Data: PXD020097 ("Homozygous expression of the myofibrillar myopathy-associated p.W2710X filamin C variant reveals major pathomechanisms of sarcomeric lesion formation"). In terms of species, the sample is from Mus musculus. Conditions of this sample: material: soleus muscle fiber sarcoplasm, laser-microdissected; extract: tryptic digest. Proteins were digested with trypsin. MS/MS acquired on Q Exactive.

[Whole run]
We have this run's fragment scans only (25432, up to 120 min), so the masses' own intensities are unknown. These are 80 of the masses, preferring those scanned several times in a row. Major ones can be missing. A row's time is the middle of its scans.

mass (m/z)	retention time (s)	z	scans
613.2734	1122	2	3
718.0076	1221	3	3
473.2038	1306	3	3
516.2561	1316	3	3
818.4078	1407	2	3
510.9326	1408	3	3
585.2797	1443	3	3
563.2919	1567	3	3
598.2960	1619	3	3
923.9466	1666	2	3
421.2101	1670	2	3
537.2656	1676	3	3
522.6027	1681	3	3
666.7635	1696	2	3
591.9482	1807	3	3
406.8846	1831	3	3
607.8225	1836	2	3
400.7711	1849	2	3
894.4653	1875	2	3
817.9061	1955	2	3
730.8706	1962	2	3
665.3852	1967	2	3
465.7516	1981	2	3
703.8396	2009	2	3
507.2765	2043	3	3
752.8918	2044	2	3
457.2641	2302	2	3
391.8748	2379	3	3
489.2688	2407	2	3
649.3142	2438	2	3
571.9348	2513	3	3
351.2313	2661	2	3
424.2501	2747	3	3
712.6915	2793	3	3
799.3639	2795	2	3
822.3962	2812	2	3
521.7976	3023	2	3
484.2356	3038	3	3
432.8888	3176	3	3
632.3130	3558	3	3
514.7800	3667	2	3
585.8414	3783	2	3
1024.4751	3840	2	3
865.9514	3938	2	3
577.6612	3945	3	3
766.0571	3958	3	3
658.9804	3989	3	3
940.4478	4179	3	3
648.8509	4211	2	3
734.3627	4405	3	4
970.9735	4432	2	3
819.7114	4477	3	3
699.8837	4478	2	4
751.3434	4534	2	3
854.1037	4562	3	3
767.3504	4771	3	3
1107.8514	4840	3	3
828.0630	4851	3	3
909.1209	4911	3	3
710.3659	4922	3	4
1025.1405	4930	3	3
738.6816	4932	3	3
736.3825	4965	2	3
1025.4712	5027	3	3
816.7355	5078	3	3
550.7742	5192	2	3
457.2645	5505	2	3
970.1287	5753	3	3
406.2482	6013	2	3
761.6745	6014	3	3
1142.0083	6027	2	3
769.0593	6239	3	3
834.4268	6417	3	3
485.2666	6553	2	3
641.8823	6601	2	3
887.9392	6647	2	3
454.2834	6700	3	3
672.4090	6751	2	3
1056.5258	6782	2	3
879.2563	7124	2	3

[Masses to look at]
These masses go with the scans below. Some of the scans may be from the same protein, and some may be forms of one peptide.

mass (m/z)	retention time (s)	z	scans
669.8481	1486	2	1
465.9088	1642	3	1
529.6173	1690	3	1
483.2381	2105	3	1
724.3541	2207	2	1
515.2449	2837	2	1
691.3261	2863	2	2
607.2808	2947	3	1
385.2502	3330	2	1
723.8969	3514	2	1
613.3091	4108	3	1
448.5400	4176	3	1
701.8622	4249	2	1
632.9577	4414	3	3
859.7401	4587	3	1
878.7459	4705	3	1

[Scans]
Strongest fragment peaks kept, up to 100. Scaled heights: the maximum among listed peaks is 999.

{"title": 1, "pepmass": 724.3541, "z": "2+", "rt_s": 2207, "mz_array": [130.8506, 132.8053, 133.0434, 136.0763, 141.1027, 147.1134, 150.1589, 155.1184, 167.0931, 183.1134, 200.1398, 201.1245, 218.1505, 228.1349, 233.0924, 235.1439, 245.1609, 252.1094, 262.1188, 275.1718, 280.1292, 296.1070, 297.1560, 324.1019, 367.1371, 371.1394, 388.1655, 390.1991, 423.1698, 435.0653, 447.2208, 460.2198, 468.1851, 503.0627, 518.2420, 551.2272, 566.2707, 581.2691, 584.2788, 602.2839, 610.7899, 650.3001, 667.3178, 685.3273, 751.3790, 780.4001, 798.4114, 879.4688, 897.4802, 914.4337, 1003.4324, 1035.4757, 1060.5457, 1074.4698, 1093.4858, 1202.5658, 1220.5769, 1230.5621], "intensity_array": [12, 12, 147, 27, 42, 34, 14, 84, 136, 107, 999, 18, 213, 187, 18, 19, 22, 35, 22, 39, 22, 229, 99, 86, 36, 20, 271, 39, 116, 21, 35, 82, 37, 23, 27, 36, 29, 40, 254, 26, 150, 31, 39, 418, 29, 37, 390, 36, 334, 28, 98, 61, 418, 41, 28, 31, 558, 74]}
Peptide matches:
* NIC(+57.02)YVITHGD(+57.02)AK - uncertain, 50%
* NIC(+57.02)YVITH(+57.02)GDAK - outside chance, 25%
Source protein: Myosin regulatory light chain 11 (Myl11, P97457), if the peptide is right
Fragment assignments (top candidate): y1 (147.1134); y2 (218.1505); y3 (390.1991); y4 (447.2208); y5 (584.2788); y6 (685.3273); y7 (798.4114); y8 (897.4802); y9 (1060.5457); y10 (1220.5769); y10++ (610.7899); b2 (228.1349); b3 (388.1655); b4 (551.2272); b5 (650.3001); b10 (1230.5621); y2-NH3 (201.1245); y5-H2O (566.2707); y6-H2O (667.3178); y7-H2O (780.4001); y8-H2O (879.4688); y10-H2O (1202.5658); y10-NH3++ (602.2839); b3-NH3 (371.1394); a2 (200.1398); int. C(+57.02)Y-CO (296.1070); int. C(+57.02)Y (324.1019); int. HGD(+57.02) (367.1371); int. C(+57.02)YV (423.1698); int. THGD(+57.02) (468.1851); C(cam) immonium (133.0434); Y immonium (136.0763)

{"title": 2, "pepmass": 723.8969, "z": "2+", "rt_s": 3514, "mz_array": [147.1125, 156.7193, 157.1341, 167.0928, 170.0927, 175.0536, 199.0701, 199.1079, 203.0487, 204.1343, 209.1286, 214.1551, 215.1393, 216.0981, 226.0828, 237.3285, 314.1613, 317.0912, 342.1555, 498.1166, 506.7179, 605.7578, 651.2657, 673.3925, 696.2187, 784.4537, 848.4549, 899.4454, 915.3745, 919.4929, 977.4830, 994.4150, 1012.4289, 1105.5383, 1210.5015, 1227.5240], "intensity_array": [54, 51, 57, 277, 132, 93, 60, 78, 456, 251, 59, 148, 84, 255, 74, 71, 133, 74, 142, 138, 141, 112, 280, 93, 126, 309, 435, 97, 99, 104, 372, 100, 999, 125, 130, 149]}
Peptide matches: no reliable match

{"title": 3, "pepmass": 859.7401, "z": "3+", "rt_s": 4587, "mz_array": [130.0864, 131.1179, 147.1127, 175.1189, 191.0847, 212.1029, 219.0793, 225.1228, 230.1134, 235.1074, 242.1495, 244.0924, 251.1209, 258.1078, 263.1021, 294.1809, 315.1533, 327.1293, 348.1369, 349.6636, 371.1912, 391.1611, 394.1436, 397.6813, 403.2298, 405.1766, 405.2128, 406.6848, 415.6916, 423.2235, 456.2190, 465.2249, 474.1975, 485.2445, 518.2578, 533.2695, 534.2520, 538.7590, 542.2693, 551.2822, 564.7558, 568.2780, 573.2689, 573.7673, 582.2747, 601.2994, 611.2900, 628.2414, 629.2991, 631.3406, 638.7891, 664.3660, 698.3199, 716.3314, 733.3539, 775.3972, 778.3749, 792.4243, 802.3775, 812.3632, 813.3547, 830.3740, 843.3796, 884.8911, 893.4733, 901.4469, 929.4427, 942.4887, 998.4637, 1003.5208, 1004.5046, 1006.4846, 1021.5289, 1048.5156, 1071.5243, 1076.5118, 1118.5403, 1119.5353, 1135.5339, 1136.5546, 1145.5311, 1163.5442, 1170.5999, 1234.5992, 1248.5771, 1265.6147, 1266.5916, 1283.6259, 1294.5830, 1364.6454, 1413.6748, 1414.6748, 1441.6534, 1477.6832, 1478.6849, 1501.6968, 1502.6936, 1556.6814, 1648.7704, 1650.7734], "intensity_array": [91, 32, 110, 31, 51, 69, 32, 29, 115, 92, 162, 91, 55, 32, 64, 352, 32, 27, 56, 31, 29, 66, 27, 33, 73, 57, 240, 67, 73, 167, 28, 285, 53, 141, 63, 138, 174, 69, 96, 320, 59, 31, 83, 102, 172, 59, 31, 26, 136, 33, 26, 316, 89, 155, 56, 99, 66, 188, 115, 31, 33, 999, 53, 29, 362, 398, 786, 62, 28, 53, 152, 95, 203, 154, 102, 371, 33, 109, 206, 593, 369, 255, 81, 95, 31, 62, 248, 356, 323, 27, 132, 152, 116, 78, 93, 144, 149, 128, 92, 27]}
Peptide matches:
* RAGAEGSSNVFSMFDQTQIQEFK - secure, 99%
Source protein: Myosin regulatory light chain 11 (Myl11, P97457)
Fragment assignments: y1 (147.1127); y2 (294.1809); y3 (423.2235); y4 (551.2822); y5 (664.3660); y6 (792.4243); y7 (893.4733); y8 (1021.5289); y9 (1136.5546); y10 (1283.6259); y11 (1414.6748); y12 (1501.6968); y13 (1648.7704); b5 (485.2445); b6 (542.2693); b7 (629.2991); b7++ (315.1533); b8 (716.3314); b9 (830.3740); b9++ (415.6916); b10 (929.4427); b10++ (465.2249); b11 (1076.5118); b11++ (538.7590); b12 (1163.5442); b12++ (582.2747); b13 (1294.5830); b14 (1441.6534); b15 (1556.6814); y1-NH3 (130.0864); y3-H2O (405.2128); y4-H2O (533.2695); y4-NH3 (534.2520); y6-NH3 (775.3972); y8-H2O (1003.5208); y8-NH3 (1004.5046); y9-H2O (1118.5403); y9-NH3 (1119.5353); y10-H2O (1265.6147); y10-NH3 (1266.5916); b7-H2O (611.2900); b8-H2O (698.3199); b8-H2O++ (349.6636); b9-H2O (812.3632); b9-NH3 (813.3547); b9-H2O++ (406.6848); b10-H2O++ (456.2190); b12-H2O (1145.5311); b12-H2O++ (573.2689); b12-NH3++ (573.7673); b13-H2O++ (638.7891); b17-NH3++ (884.8911); a9 (802.3775); a10 (901.4469); a11 (1048.5156); int. SM-CO (191.0847); int. QT-H2O (212.1029); int. SM (219.0793); int. QT (230.1134); int. FS (235.1074); int. QI (242.1495); int. DQ (244.0924); int. QE (258.1078); int. FD (263.1021); int. IQE (371.1912); int. FDQ (391.1611); int. MFD (394.1436); int. QEF (405.1766); int. IQEF (518.2578); y12 M+1 (1502.6936)

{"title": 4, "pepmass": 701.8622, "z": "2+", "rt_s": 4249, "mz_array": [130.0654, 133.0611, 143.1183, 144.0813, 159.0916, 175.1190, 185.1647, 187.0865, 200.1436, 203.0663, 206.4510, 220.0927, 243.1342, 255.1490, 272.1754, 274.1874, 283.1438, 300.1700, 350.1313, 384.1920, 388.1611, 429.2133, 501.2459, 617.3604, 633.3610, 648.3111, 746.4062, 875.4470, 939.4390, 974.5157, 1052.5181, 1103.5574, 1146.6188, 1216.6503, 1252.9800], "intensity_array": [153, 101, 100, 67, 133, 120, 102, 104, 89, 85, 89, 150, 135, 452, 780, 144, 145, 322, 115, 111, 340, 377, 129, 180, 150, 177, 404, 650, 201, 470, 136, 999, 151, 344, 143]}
Peptide matches:
* WLEVEETIEVR - secure, 99%
Source protein: non-specific serine/threonine protein kinase (Obscn, E9QQ96)
Fragment assignments: y1 (175.1190); y2 (274.1874); y5 (617.3604); y6 (746.4062); y7 (875.4470); y8 (974.5157); y9 (1103.5574); y10 (1216.6503); b2 (300.1700); b3 (429.2133); a2 (272.1754); int. LE (243.1342); W immonium (159.0916)

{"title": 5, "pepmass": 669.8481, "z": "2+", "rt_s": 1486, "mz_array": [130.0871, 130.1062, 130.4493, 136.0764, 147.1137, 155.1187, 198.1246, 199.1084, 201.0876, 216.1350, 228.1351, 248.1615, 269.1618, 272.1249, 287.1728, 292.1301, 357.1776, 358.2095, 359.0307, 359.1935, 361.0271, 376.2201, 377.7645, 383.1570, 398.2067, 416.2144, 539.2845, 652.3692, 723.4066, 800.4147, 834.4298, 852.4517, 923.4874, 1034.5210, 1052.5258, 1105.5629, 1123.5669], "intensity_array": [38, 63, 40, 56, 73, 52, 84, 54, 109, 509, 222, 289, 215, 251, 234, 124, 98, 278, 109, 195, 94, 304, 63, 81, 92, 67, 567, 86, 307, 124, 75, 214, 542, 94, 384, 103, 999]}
Peptide matches:
* SKAEAEALYQTK - secure, 99%
Fragment assignments: y1 (147.1137); y2 (248.1615); y3 (376.2201); y4 (539.2845); y5 (652.3692); y6 (723.4066); y7 (852.4517); y8 (923.4874); y9 (1052.5258); y10 (1123.5669); b2 (216.1350); b3 (287.1728); b4 (416.2144); b8 (800.4147); y1-NH3 (130.0871); y3-H2O (358.2095); y3-NH3 (359.1935); y9-H2O (1034.5210); y10-H2O (1105.5629); b2-H2O (198.1246); b2-NH3 (199.1084); b3-H2O (269.1618); b4-H2O (398.2067); int. AE (201.0876); int. AEA (272.1249); int. YQ (292.1301); Y immonium (136.0764)

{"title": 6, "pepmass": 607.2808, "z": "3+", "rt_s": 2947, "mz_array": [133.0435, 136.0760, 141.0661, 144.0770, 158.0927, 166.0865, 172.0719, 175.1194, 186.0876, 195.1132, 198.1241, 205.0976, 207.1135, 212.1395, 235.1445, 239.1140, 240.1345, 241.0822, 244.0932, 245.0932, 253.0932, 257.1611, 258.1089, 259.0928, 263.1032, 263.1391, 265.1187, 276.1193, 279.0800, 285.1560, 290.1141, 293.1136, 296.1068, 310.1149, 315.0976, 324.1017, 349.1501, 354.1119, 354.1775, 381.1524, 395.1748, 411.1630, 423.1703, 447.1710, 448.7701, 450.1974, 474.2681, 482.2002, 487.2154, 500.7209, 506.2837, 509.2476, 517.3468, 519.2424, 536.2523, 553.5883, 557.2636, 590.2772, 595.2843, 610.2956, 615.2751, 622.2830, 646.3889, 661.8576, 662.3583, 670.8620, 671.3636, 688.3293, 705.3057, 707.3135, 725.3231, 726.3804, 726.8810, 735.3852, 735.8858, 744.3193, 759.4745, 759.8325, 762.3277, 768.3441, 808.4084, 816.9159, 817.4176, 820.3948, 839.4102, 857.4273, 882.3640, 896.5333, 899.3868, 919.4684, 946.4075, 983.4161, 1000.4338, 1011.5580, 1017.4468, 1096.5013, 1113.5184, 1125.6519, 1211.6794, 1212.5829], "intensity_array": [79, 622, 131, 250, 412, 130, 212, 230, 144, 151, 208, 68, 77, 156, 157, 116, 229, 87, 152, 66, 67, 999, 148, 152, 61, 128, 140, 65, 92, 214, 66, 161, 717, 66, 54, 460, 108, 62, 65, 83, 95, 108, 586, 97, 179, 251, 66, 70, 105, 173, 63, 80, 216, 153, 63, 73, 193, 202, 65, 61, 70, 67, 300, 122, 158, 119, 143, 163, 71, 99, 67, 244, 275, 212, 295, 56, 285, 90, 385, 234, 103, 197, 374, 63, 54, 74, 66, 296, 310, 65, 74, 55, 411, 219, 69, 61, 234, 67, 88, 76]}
Peptide matches:
* (+57.02)-NIC(+57.02)YVITHGDAKDQE - probable, 90%
Source protein: Myosin regulatory light chain 11 (Myl11, P97457)
Fragment assignments: y2 (276.1193); y4 (519.2424); y5 (590.2772); y6 (705.3057); y7 (762.3277); y8 (899.3868); y8++ (450.1974); y9 (1000.4338); y9++ (500.7209); y10 (1113.5184); y10++ (557.2636); y11 (1212.5829); y12++ (688.3293); y13++ (768.3441); b1 (172.0719); b2 (285.1560); b5 (707.3135); y2-H2O (258.1089); y2-NH3 (259.0928); y7-H2O (744.3193); y8-NH3 (882.3640); y9-NH3 (983.4161); y10-NH3 (1096.5013); y13-NH3++ (759.8325); a1 (144.0770); a2 (257.1611); int. GDA (244.0932); int. HGD (310.1149); int. HGDA (381.1524); int. THGD (411.1630); int. C(+57.02)YV (423.1703); int. IC(+57.02)YV (536.2523); C(cam) immonium (133.0435); Y immonium (136.0760)

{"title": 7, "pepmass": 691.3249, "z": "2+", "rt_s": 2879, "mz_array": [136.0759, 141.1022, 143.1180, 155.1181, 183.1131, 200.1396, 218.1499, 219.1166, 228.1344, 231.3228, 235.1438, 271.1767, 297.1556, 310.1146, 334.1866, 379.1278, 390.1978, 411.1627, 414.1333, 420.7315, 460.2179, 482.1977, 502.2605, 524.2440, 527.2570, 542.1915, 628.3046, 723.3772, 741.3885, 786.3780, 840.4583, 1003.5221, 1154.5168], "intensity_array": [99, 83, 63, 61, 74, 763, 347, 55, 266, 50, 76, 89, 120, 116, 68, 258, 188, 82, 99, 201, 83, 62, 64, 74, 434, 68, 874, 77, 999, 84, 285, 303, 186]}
Peptide matches:
* NIC(+47.98)YVITHGDAK - probable, 90%
Source protein: Myosin regulatory light chain 11 (Myl11, P97457)
Fragment assignments: y2 (218.1499); y4 (390.1978); y5 (527.2570); y6 (628.3046); y7 (741.3885); y8 (840.4583); y8++ (420.7315); y9 (1003.5221); y9++ (502.2605); y10 (1154.5168); b2 (228.1344); b3 (379.1278); b4 (542.1915); y7-H2O (723.3772); a2 (200.1396); int. HGD (310.1146); int. THGD (411.1627); int. C(+47.98)YV (414.1333); Y immonium (136.0759)

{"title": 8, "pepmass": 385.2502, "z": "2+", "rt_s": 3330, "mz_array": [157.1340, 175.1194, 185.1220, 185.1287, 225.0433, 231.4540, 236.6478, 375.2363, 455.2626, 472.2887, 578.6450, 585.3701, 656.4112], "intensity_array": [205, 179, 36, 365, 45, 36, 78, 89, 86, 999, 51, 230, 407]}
Peptide matches:
* IALPSLR - secure, 99%
Source protein: Cytochrome c oxidase subunit 2 (Mtco2, P00405)
Fragment assignments: y1 (175.1194); y3 (375.2363); y4 (472.2887); y4++ (236.6478); y5 (585.3701); y6 (656.4112); b2 (185.1287); y4-NH3 (455.2626); a2 (157.1340)

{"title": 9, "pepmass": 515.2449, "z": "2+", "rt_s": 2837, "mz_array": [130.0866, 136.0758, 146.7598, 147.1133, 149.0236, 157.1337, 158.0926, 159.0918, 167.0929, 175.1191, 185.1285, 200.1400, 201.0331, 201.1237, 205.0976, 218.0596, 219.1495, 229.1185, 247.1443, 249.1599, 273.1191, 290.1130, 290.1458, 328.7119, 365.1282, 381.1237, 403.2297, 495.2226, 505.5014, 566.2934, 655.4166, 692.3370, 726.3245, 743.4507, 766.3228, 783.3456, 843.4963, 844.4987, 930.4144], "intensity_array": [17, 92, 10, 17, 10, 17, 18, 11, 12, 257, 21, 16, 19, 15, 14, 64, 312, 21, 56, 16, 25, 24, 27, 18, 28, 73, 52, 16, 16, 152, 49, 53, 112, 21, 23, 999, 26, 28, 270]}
Peptide matches:
* VFGC(+57.02)YLDR - secure, 99%
Source protein: NADH dehydrogenase [ubiquinone] 1 beta subcomplex subunit 1 (Ndufb1, P0DN34)
Fragment assignments: y1 (175.1191); y2 (290.1458); y3 (403.2297); y4 (566.2934); y5 (726.3245); y6 (783.3456); y7 (930.4144); b2 (247.1443); y1-NH3 (158.0926); y2-NH3 (273.1191); y6-NH3 (766.3228); a2 (219.1495); int. LD-CO (201.1237); int. FG (205.0976); int. GC(+57.02) (218.0596); int. LD (229.1185); int. FGC(+57.02) (365.1282); int. GC(+57.02)Y (381.1237); Y immonium (136.0758)

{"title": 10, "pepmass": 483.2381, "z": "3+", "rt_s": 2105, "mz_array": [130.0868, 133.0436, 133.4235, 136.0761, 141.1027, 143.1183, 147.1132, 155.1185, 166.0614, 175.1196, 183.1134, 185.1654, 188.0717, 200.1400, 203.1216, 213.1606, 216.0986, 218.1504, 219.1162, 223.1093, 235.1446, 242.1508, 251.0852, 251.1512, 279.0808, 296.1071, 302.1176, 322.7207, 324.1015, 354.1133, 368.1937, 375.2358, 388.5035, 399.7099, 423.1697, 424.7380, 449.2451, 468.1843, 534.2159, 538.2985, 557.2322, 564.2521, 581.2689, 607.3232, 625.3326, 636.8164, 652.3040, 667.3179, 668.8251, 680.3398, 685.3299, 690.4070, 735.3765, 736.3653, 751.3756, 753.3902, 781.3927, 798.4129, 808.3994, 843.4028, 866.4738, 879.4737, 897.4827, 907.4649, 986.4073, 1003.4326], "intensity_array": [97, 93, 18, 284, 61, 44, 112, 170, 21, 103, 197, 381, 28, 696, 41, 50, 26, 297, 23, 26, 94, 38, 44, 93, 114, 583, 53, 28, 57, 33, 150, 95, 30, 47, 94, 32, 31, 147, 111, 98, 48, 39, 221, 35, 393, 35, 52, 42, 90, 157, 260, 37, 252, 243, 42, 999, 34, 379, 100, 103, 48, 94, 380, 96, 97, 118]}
Peptide matches:
* NIC(+57.02)YVITH(+57.02)GDAK - outside chance, 35%
Source protein: Myosin regulatory light chain 11 (Myl11, P97457), if the peptide is right
Fragment assignments: y1 (147.1132); y2 (218.1504); y6 (685.3299); y7 (798.4129); y7++ (399.7099); y8 (897.4827); y8++ (449.2451); y1-NH3 (130.0868); y6-H2O (667.3179); y7-NH3 (781.3927); y8-H2O (879.4737); a2 (200.1400); int. C(+57.02)YV (423.1697); int. TH(+57.02)GD (468.1843); C(cam) immonium (133.0436); Y immonium (136.0761)

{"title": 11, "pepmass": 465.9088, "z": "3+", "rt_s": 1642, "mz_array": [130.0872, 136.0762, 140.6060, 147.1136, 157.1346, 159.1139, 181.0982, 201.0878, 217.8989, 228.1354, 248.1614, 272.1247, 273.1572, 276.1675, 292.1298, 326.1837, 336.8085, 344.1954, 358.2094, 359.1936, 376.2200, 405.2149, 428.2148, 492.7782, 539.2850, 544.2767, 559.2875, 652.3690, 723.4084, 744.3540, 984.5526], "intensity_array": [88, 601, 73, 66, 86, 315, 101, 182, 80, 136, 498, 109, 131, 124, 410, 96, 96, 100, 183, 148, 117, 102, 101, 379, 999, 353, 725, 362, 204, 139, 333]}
Compared with scan 5, the neutral mass is about 57.02 Da heavier. Recurring here: scan 5's y1, y2, y3, y4, y5 and y6. Shifted by that mass: scan 5's b2 to 273.1572, b3 to 344.1954.
Peptide matches:
* (+57.02)-SKAEAEALYQTK - favoured, 65%
* SK(+57.02)AEAEALYQTK - outside chance, 10%
Fragment assignments (top candidate): y1 (147.1136); y2 (248.1614); y3 (376.2200); y4 (539.2850); y5 (652.3690); y6 (723.4084); b2 (273.1572); b3 (344.1954); b5 (544.2767); b7 (744.3540); y1-NH3 (130.0872); y3-H2O (358.2094); y3-NH3 (359.1936); b3-H2O (326.1837); int. AE (201.0878); int. AEA (272.1247); int. YQ (292.1298); int. LYQ (405.2149); Y immonium (136.0762)

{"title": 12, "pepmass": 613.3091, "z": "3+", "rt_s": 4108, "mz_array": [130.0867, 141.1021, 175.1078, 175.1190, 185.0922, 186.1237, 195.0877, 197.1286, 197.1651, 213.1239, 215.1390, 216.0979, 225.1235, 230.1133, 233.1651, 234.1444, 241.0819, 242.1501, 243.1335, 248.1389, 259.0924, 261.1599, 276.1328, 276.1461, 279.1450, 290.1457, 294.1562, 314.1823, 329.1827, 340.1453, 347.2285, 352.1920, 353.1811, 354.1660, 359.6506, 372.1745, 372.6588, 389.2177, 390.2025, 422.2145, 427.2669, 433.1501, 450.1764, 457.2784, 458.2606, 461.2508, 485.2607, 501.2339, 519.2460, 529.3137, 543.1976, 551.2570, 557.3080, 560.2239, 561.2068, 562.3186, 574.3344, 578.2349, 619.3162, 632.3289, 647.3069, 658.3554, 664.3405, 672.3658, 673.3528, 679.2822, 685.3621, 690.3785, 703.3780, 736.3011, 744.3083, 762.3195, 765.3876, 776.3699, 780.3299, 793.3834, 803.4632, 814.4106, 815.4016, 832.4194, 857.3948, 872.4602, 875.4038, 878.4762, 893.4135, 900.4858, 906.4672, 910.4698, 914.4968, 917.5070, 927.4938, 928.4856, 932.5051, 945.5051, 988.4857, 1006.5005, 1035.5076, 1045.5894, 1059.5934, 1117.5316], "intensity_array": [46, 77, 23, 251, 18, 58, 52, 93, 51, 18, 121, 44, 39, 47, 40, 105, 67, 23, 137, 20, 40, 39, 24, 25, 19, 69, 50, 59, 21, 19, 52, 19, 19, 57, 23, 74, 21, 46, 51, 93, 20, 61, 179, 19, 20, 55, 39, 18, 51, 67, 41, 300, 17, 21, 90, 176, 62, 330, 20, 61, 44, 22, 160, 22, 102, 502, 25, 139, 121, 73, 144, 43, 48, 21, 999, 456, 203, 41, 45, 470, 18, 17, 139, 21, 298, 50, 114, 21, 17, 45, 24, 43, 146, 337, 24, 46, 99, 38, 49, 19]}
Peptide matches:
* (+57.02)-KQFLEELLTTQC(+57.02)DR - probable, 85%
* K(+57.02)QFLEELLTTQC(+57.02)DR - outside chance, 5%
Source protein: Myosin regulatory light chain 11 (Myl11, P97457)
Fragment assignments (top candidate): y1 (175.1190); y2 (290.1457); y3 (450.1764); y4 (578.2349); y5 (679.2822); y5++ (340.1453); y6 (780.3299); y7 (893.4135); y8 (1006.5005); b1 (186.1237); b2 (314.1823); b3 (461.2508); b4 (574.3344); b5 (703.3780); b5++ (352.1920); b6 (832.4194); b7 (945.5051); y3-NH3 (433.1501); y4-H2O (560.2239); y4-NH3 (561.2068); y6-H2O (762.3195); y7-H2O (875.4038); y8-H2O (988.4857); y9-H2O (1117.5316); b4-NH3 (557.3080); b5-H2O (685.3621); b6-H2O (814.4106); b7-H2O (927.4938); b7-NH3 (928.4856); a7 (917.5070); int. LT-H2O (197.1286); int. LT (215.1390); int. LE-H2O (225.1235); int. TQ (230.1133); int. FL-CO (233.1651); int. EE-H2O (241.0819); int. LE (243.1335); int. QF-CO (248.1389); int. EE (259.0924); int. FL (261.1599); int. QF (276.1328); int. LEE-H2O (354.1660); int. LEE (372.1745); int. QFL (389.2177); int. FLE (390.2025); int. LEEL (485.2607); int. FLEE (519.2460)

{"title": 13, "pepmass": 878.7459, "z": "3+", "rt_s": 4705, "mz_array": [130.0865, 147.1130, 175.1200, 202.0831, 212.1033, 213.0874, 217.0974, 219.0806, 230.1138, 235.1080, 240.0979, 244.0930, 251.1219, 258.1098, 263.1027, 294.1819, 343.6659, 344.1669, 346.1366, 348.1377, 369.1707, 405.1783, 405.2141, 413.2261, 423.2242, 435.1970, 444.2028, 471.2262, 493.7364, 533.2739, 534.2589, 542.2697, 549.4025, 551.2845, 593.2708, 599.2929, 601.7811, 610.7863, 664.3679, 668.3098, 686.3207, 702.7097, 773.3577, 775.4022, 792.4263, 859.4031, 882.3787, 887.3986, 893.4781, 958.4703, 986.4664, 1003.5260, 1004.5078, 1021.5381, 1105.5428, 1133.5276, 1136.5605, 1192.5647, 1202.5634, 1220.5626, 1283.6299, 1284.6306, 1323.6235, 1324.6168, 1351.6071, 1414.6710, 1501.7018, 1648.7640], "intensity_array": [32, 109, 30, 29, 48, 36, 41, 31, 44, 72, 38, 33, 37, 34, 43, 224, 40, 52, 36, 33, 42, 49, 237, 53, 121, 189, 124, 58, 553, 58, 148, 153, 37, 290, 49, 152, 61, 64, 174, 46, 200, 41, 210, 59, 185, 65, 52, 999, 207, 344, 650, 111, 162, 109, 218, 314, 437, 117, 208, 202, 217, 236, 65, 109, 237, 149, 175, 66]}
Relative to scan 3, the neutral mass is about 57.02 Da heavier. Recurring here: scan 3's y6, y7, y8, y9, y10, y11, y12 and y13. Shifted by that mass, divided by the ion's charge: scan 3's b5 to 542.2697, b6 to 599.2929, b7 to 686.3207, b7++ to 343.6659, b8 to 773.3577.
Peptide matches:
* (+57.02)-RAGAEGSSNVFSMFDQTQIQEFK - favoured, 70%
Source protein: Myosin regulatory light chain 11 (Myl11, P97457), if the peptide is right
Fragment assignments: y1 (147.1130); y2 (294.1819); y3 (423.2242); y4 (551.2845); y5 (664.3679); y6 (792.4263); y7 (893.4781); y8 (1021.5381); y9 (1136.5605); y10 (1283.6299); y11 (1414.6710); y12 (1501.7018); y13 (1648.7640); b4 (413.2261); b5 (542.2697); b6 (599.2929); b7 (686.3207); b7++ (343.6659); b8 (773.3577); b9 (887.3986); b9++ (444.2028); b10 (986.4664); b10++ (493.7364); b11 (1133.5276); b12 (1220.5626); b12++ (610.7863); b13 (1351.6071); y1-NH3 (130.0865); y3-H2O (405.2141); y4-H2O (533.2739); y4-NH3 (534.2589); y6-NH3 (775.4022); y8-H2O (1003.5260); y8-NH3 (1004.5078); b7-H2O (668.3098); b9-H2O++ (435.1970); b12-H2O (1202.5634); b12-H2O++ (601.7811); a9 (859.4031); a10 (958.4703); a11 (1105.5428); a12 (1192.5647); int. SN (202.0831); int. QT-H2O (212.1033); int. FS-H2O (217.0974); int. SM (219.0806); int. QT (230.1138); int. FS (235.1080); int. QE-H2O (240.0979); int. DQ (244.0930); int. QE (258.1098); int. FD (263.1027); int. GSSN (346.1366); int. QEF (405.1783); y10 M+1 (1284.6306)

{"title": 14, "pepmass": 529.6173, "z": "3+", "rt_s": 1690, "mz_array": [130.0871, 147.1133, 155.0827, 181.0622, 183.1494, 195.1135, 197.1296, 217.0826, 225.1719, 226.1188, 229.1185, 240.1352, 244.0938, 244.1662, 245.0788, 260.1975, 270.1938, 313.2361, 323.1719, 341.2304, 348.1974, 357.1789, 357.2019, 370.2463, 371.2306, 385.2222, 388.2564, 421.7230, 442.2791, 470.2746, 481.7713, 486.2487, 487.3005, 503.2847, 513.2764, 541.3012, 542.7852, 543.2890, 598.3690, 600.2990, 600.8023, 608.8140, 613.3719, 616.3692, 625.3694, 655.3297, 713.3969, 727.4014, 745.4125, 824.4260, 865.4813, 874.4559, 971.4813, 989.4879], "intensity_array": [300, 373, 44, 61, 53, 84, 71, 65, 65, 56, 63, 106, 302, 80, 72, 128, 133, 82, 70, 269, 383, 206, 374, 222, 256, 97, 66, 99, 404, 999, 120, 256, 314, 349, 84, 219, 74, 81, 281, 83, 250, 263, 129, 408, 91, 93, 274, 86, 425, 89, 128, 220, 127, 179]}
Peptide matches: unassigned

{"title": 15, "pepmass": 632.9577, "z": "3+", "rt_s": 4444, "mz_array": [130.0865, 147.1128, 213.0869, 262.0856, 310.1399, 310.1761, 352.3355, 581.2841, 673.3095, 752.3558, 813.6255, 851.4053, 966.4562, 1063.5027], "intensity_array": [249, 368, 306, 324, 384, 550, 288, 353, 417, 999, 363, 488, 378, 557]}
Peptide matches:
* NM(+15.99)WAAFPPDVGGNVDYK - probable, 90%
Source protein: Myosin regulatory light chain 11 (Myl11, P97457)
Fragment assignments: y1 (147.1128); y2 (310.1761); y7 (752.3558); y9 (966.4562); y10 (1063.5027); b2 (262.0856); y1-NH3 (130.0865); b6-CH4SO (673.3095); int. PD (213.0869); int. PPD (310.1399)

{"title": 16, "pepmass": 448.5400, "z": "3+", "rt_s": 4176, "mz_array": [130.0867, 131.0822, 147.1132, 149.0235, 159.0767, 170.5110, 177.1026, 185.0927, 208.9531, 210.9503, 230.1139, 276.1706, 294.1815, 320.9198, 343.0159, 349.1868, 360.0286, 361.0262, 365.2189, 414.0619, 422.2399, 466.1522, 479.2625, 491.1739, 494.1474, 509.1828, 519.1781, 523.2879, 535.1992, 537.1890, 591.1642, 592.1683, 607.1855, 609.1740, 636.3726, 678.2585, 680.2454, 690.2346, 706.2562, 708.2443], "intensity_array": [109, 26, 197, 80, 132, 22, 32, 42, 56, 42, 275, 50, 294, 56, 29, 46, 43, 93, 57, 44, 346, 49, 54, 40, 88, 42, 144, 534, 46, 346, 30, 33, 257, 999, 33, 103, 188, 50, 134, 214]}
Peptide matches:
* GADPEDVITGAFK with an aluminium ion in place of three protons (+23.958 Da) (unlocalised) - probable, 90%
Source protein: Myosin regulatory light chain 11 (Myl11, P97457)
Fragment assignments: y1 (147.1132); y2 (294.1815); y3 (365.2189); y4 (422.2399); y5 (523.2879); y6 (636.3726); b5 (494.1474); b6 (609.1740); b7 (708.2443); y1-NH3 (130.0867); y2-H2O (276.1706); b6-H2O (591.1642); b7-H2O (690.2346); a5 (466.1522); a7 (680.2454); int. TG-CO (131.0822); int. TG (159.0767); int. TGA (230.1139)

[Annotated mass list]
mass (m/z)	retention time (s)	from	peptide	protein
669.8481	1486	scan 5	SKAEAEALYQTK	-
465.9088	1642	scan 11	(+57.02)-SKAEAEALYQTK (uncertain)	-
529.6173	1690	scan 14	unassigned	-
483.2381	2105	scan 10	NIC(+57.02)YVITH(+57.02)GDAK (only a guess)	Myl11, if the peptide is right
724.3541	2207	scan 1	NIC(+57.02)YVITHGD(+57.02)AK (only a guess)	Myl11, if the peptide is right
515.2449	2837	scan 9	VFGC(+57.02)YLDR	Ndufb1
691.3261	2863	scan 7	NIC(+47.98)YVITHGDAK	Myl11
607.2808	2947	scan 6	(+57.02)-NIC(+57.02)YVITHGDAKDQE	Myl11
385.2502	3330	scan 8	IALPSLR	Mtco2
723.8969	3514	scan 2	unassigned	-
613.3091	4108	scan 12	(+57.02)-KQFLEELLTTQC(+57.02)DR (site uncertain)	Myl11
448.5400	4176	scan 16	GADPEDVITGAFK plus an aluminium ion in place of three protons (+23.958 Da), site not determined	Myl11
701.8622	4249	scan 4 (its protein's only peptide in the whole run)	WLEVEETIEVR	Obscn (rests on one peptide)
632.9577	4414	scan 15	NM(+15.99)WAAFPPDVGGNVDYK	Myl11
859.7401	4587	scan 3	RAGAEGSSNVFSMFDQTQIQEFK	Myl11
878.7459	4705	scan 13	(+57.02)-RAGAEGSSNVFSMFDQTQIQEFK (uncertain)	Myl11, if the peptide is right

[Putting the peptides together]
- Scans 3, 6, 7, 12, 15 and 16: 6 peptides of Myosin regulatory light chain 11 (Myl11, P97457). These scans cover residues 9-31, 93-105, 117-130 and 138-169 of its 169 residues. Scans 1, 10 and 13 may belong here too.